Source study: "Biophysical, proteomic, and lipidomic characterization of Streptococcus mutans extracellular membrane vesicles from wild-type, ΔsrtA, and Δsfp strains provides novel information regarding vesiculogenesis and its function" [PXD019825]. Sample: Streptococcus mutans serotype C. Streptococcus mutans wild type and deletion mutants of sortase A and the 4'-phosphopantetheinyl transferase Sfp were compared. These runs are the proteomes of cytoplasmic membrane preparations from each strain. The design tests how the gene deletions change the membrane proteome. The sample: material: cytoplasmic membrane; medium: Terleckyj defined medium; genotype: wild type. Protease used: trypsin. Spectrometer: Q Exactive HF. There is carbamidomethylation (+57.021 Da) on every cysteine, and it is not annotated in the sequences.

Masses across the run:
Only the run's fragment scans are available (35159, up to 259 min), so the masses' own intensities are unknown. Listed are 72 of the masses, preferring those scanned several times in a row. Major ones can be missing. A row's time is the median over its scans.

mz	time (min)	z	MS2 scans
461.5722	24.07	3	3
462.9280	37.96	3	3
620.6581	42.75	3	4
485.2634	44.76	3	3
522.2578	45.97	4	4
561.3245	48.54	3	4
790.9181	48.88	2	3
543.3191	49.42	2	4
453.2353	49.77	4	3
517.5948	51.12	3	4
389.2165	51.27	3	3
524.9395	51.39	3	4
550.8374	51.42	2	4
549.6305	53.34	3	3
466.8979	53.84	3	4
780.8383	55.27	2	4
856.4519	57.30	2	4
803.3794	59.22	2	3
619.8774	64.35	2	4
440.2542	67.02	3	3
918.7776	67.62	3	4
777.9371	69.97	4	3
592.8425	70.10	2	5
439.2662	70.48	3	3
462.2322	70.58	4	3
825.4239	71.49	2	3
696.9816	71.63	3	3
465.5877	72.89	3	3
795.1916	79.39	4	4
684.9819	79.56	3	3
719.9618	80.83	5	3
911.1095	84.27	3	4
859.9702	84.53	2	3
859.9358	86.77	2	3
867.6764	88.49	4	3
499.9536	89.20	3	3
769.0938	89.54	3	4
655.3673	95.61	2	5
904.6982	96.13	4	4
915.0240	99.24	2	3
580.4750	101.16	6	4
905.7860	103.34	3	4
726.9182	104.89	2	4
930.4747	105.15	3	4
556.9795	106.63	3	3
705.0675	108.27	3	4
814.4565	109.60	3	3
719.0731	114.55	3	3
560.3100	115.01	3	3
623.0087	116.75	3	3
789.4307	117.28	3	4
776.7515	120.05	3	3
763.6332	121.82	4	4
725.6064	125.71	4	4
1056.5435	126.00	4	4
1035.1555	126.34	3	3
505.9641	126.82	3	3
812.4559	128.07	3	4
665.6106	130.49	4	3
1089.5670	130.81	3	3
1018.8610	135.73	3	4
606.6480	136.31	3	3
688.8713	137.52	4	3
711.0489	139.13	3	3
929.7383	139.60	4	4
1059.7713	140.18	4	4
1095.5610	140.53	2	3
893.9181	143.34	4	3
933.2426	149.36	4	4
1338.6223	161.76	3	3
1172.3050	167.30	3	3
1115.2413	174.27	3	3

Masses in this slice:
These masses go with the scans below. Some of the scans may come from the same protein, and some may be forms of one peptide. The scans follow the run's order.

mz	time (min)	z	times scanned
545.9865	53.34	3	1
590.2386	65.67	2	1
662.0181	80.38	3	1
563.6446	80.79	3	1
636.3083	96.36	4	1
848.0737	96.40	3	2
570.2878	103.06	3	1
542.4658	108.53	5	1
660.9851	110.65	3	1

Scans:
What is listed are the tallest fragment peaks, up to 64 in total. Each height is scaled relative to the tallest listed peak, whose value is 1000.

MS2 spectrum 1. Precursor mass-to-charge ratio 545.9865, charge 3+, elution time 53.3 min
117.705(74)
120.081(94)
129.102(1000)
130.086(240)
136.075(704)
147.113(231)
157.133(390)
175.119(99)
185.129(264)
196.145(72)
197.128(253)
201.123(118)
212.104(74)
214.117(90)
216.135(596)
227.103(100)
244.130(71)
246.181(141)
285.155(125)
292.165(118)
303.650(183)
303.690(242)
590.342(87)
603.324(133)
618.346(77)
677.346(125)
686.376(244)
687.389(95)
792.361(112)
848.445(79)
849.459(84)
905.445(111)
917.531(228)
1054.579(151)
Rank 1: LAVNAIHLDVTDKVK [90%]
Protein: ATP-dependent Clp protease ATP-binding subunit (IGS65_005135, A0AAX1JZI0)
What each peak is: y1-H2O (129.102) | y1-NH3 (130.086) | y1 (147.113) | a2 (157.133) | b2 (185.129) | y2 (246.181) | internal AVN (285.155) | y5 (590.342) | y8 (917.531) | y9 (1054.579)

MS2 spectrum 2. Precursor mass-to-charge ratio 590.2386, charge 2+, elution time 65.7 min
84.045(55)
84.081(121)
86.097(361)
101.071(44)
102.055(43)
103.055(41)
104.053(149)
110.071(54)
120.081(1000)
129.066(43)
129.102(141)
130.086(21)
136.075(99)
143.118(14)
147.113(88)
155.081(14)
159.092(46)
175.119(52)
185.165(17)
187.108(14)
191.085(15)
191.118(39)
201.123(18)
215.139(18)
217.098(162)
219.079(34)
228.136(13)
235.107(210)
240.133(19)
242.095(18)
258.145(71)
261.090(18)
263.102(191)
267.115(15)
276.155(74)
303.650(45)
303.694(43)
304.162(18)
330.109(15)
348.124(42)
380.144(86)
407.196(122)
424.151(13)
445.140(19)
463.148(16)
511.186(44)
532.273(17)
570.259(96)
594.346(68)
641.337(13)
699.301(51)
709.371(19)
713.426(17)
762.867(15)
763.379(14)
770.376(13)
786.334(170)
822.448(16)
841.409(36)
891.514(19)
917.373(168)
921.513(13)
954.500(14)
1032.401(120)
Rank 1: FDMSEYMEK [99%]
Protein: ATP-dependent Clp protease ATP-binding subunit (IGS65_005135, A0AAX1JZI0)
What each peak is: imm E-H2O (84.045) | imm K-NH3 (84.081) | imm E (102.055) | imm M (104.053) | imm F (120.081) | y1-H2O (129.102) | y1-NH3 (130.086) | imm Y (136.075) | y1 (147.113) | internal MS-CO (191.085) | internal MS (219.079) | a2 (235.107) | y2-H2O (258.145) | internal ME (261.090) | b2 (263.102) | y2 (276.155) | internal MSE-H2O (330.109) | internal MSE (348.124) | internal SEY (380.144) | y3 (407.196) | internal EYM (424.151) | internal DMSE (463.148) | internal MSEY (511.186) | y4 (570.259) | y5 (699.301) | y6 (786.334) | y7 (917.373) | y8 (1032.401)

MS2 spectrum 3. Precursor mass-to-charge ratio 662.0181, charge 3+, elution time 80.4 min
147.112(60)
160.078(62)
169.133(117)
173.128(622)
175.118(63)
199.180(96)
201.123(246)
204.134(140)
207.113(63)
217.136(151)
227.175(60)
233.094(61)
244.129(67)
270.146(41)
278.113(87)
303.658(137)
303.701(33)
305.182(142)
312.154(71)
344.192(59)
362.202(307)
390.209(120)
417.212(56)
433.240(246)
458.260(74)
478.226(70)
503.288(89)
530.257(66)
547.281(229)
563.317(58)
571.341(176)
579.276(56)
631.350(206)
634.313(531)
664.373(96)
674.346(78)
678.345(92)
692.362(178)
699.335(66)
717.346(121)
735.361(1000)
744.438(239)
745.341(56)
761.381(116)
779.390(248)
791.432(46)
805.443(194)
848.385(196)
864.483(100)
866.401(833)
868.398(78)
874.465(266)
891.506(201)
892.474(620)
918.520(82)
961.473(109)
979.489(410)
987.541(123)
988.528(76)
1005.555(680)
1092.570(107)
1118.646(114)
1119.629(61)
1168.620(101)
Rank 1: TVSFKDTIIIMTSNAGTGK [99%]
Protein: ATP-dependent Clp protease ATP-binding subunit (IGS65_005135, A0AAX1JZI0)
What each peak is: y1 (147.112) | a2 (173.128) | internal II-CO (199.180) | b2 (201.123) | y2 (204.134) | internal II (227.175) | internal MT (233.094) | internal KD (244.129) | b3-H2O (270.146) | y3 (305.182) | y4-H2O (344.192) | y4 (362.202) | b4-H2O (417.212) | y5 (433.240) | internal KDTI (458.260) | internal SFKD (478.226) | b9^2+ (503.288) | y6-NH3 (530.257) | y6 (547.281) | b5 (563.317) | y7 (634.313) | b6 (678.345) | y8-H2O (717.346) | y8 (735.361) | b7-H2O (761.381) | b7 (779.390) | y9-H2O (848.385) | a8 (864.483) | y9 (866.401) | b8-H2O (874.465) | b8 (892.474) | y10-H2O (961.473) | y10 (979.489) | b9-H2O (987.541) | b9-NH3 (988.528) | b9 (1005.555) | y11 (1092.570) | b10 (1118.646)
Another precursor seems to contribute: GVYNFLQLSQR/2 at m/z 662.86, with y1 (175.118) | y3 (390.209) | y5 (631.350) | y6 (744.438) | y7 (891.506)

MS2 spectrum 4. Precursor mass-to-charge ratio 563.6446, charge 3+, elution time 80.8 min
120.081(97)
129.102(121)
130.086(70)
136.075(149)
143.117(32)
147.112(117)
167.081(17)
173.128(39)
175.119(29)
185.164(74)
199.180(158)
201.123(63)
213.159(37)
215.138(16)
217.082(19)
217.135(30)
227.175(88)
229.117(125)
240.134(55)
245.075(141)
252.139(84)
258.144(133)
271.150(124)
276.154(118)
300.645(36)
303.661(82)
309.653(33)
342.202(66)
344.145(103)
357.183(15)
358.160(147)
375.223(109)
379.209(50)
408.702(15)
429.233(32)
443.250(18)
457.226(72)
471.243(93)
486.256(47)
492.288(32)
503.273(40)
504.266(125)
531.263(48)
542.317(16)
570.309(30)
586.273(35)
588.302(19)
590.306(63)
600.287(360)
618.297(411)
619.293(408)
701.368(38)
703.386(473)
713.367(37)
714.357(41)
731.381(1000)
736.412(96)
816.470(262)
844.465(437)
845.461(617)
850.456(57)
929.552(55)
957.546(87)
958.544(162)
Rank 1: RNPYSLILLDEVEK [99%]
Protein: ATP-dependent Clp protease ATP-binding subunit (IGS65_005135, A0AAX1JZI0)
What each peak is: y1-H2O (129.102) | y1-NH3 (130.086) | imm Y (136.075) | y1 (147.112) | internal SL-CO (173.128) | internal LI-CO (199.180) | internal SL (201.123) | internal DE-CO (217.082) | internal LI (227.175) | internal LD (229.117) | internal DE (245.075) | y2-H2O (258.144) | b2 (271.150) | y2 (276.154) | b5-H2O^2+ (300.645) | b5^2+ (309.653) | internal LLD (342.202) | internal DEV (344.145) | internal LDE (358.160) | y3 (375.223) | internal LDEV (457.226) | internal LLDE (471.243) | y4-H2O (486.256) | a4 (503.273) | y4 (504.266) | b4 (531.263) | a5 (590.306) | b5-H2O (600.287) | b5 (618.297) | y5 (619.293) | a6 (703.386) | b6-H2O (713.367) | b6-NH3 (714.357) | b6 (731.381) | a7 (816.470) | b7 (844.465) | y7 (845.461) | a8 (929.552) | b8 (957.546) | y8 (958.544)

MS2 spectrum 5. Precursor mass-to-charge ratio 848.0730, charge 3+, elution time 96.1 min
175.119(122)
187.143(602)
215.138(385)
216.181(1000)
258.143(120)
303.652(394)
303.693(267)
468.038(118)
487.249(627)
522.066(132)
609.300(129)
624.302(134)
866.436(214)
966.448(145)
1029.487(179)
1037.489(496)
Rank 1: TIQEHIEDAITDFYLEHPDQK [90%]
Protein: ATP-dependent Clp protease ATP-binding subunit (IGS65_005135, A0AAX1JZI0)
What each peak is: a2 (187.143) | b2 (215.138) | y2-NH3 (258.143) | y5-H2O^2+ (303.652) | y4 (487.249) | b5 (609.300) | y5 (624.302) | y7 (866.436) | b8 (966.448) | y8 (1029.487) | b9 (1037.489)

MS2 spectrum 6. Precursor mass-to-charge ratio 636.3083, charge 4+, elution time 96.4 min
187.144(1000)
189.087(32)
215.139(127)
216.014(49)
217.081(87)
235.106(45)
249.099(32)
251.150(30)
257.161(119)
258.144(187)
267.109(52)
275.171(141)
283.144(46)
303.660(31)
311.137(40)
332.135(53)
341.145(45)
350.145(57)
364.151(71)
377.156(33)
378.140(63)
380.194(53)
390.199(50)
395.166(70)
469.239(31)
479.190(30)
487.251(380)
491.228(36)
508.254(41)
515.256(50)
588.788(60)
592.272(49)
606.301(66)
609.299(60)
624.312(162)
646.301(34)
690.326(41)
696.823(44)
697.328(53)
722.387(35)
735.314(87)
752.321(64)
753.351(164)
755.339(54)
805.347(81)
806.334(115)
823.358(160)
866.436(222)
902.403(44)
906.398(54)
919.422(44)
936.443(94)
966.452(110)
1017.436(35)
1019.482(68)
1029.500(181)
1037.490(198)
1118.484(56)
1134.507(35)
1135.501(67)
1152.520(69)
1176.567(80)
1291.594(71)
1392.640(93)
Same neutral mass as scan 5, at another charge and at about the same time. Shared peaks include scan 5's b2, b5, b8, b9, y4, y5, y7 and y8.
Rank 1: TIQEHIEDAITDFYLEHPDQK [99%]
Protein: ATP-dependent Clp protease ATP-binding subunit (IGS65_005135, A0AAX1JZI0)
What each peak is: a2 (187.144) | internal TD-CO (189.087) | b2 (215.139) | internal TD (217.081) | internal EH-H2O (249.099) | internal HI (251.150) | y2-H2O (257.161) | y2-NH3 (258.144) | internal EH (267.109) | y2 (275.171) | internal FY-CO (283.144) | internal FY (311.137) | internal PDQ (341.145) | internal HPD (350.145) | internal TDF (364.151) | internal QEH-H2O (377.156) | internal EHI (380.194) | y3 (390.199) | internal QEH (395.166) | y4-H2O (469.239) | internal EHPD (479.190) | y4 (487.251) | internal IQEH (508.254) | y8^2+ (515.256) | y9^2+ (588.788) | b5-NH3 (592.272) | y5-H2O (606.301) | b5 (609.299) | y5 (624.312) | y10^2+ (646.301) | y11^2+ (696.823) | y11^2+ isotope (697.328) | b6 (722.387) | y6 (753.351) | y7 (866.436) | y15-NH3^2+ (902.403) | b8 (966.452) | b9-H2O (1019.482) | y8 (1029.500) | b9 (1037.490) | y9 (1176.567) | y10 (1291.594) | y11 (1392.640)

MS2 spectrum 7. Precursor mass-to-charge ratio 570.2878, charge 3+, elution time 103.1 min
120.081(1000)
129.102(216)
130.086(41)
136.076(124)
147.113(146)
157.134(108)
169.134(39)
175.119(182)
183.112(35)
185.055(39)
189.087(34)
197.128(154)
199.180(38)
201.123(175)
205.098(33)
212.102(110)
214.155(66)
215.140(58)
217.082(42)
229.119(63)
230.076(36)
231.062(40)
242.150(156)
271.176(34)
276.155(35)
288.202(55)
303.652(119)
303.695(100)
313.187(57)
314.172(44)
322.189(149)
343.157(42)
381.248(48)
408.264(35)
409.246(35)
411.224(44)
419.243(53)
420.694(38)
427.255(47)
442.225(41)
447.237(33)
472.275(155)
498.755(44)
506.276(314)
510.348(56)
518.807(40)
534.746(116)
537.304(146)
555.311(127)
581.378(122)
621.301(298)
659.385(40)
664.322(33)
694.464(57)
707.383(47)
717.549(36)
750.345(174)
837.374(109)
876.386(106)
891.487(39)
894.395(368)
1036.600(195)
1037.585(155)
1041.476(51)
Rank 1: QLAIELFGSEDSMIR [90%]
Protein: ATP-dependent Clp protease ATP-binding subunit (IGS65_005135, A0AAX1JZI0)
What each peak is: imm F (120.081) | y1 (175.119) | internal SE-CO (189.087) | internal FG (205.098) | a2 (214.155) | internal SE (217.082) | b2 (242.150) | y2-NH3 (271.176) | y2 (288.202) | b3 (313.187) | internal AIE (314.172) | b4-H2O (408.264) | b4-NH3 (409.246) | y3 (419.243) | internal LAIE (427.255) | y4 (506.276) | b5-H2O (537.304) | b5 (555.311) | y5 (621.301) | y6 (750.345) | y7 (837.374) | y8-H2O (876.386) | y8 (894.395) | y9 (1041.476)

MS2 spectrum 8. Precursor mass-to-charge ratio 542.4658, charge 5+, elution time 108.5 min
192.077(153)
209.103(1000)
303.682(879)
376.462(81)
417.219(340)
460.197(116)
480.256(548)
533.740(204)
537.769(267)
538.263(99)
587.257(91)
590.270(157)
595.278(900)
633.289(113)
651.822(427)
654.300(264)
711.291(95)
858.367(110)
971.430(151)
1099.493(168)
Rank 1: AHPDVMHMFLQVLDDGRLTDGQGR [90%]
Protein: ATP-dependent Clp protease ATP-binding subunit (IGS65_005135, A0AAX1JZI0)
What each peak is: b2 (209.103) | y4 (417.219) | b8^2+ (460.197) | y9^2+ (480.256) | b9^2+ (533.740) | y10^2+ (537.769) | b10^2+ (590.270) | y11^2+ (595.278) | y6 (633.289) | y12^2+ (651.822) | b11^2+ (654.300) | internal PDVMHM (711.291)

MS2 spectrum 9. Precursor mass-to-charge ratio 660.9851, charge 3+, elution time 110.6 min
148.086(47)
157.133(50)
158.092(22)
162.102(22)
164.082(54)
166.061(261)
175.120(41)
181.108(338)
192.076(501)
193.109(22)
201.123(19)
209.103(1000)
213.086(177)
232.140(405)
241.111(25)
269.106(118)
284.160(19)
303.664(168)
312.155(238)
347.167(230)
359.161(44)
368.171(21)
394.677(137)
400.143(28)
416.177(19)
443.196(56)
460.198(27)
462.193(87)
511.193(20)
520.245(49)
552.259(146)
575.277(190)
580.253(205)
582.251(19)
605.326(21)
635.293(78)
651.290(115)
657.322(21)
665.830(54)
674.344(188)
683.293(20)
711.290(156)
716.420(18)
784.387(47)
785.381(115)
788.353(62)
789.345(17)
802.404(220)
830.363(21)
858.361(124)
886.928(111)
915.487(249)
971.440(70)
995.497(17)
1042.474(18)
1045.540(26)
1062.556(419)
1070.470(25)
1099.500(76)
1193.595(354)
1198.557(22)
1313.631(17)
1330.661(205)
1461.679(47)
Rank 1: AHPDVMHMFLQVLDDGR [99%]
Protein: ATP-dependent Clp protease ATP-binding subunit (IGS65_005135, A0AAX1JZI0)
What each peak is: y1-NH3 (158.092) | y1 (175.120) | a2 (181.108) | b2 (209.103) | internal PD (213.086) | y2 (232.140) | internal MH-CO (241.111) | internal MH (269.106) | internal PDV (312.155) | y3 (347.167) | internal VMH (368.171) | b7^2+ (394.677) | internal MHM (400.143) | internal HMF (416.177) | internal PDVM (443.196) | b8^2+ (460.198) | y4 (462.193) | b5 (520.245) | y5 (575.277) | internal PDVMH (580.253) | b6 (651.290) | y6-NH3 (657.322) | y11^2+ (665.830) | y6 (674.344) | internal PDVMHM (711.290) | y7-H2O (784.387) | y7-NH3 (785.381) | b7 (788.353) | y7 (802.404) | y15^2+ (886.928) | y8 (915.487) | y9 (1062.556) | y10 (1193.595) | y11-NH3 (1313.631) | y11 (1330.661)

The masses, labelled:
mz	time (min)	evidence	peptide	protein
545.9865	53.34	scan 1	LAVNAIHLDVTDKVK	ATP-dependent Clp protease ATP-binding subunit (A0AAX1JZI0)
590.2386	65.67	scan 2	FDMSEYMEK	ATP-dependent Clp protease ATP-binding subunit (A0AAX1JZI0)
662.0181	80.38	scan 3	TVSFKDTIIIMTSNAGTGK	ATP-dependent Clp protease ATP-binding subunit (A0AAX1JZI0)
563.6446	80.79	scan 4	RNPYSLILLDEVEK	ATP-dependent Clp protease ATP-binding subunit (A0AAX1JZI0)
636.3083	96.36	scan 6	TIQEHIEDAITDFYLEHPDQK	ATP-dependent Clp protease ATP-binding subunit (A0AAX1JZI0)
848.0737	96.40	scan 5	TIQEHIEDAITDFYLEHPDQK	ATP-dependent Clp protease ATP-binding subunit (A0AAX1JZI0)
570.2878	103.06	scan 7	QLAIELFGSEDSMIR	ATP-dependent Clp protease ATP-binding subunit (A0AAX1JZI0)
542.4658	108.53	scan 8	AHPDVMHMFLQVLDDGRLTDGQGR	ATP-dependent Clp protease ATP-binding subunit (A0AAX1JZI0)
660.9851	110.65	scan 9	AHPDVMHMFLQVLDDGR	ATP-dependent Clp protease ATP-binding subunit (A0AAX1JZI0)

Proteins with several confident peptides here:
- Scans 1, 2, 3, 4, 5, 6, 7, 8 and 9: 8 peptides of ATP-dependent Clp protease ATP-binding subunit (IGS65_005135, A0AAX1JZI0). These scans cover residues 500-523, 551-607, 670-684 and 704-724 of its 753 residues.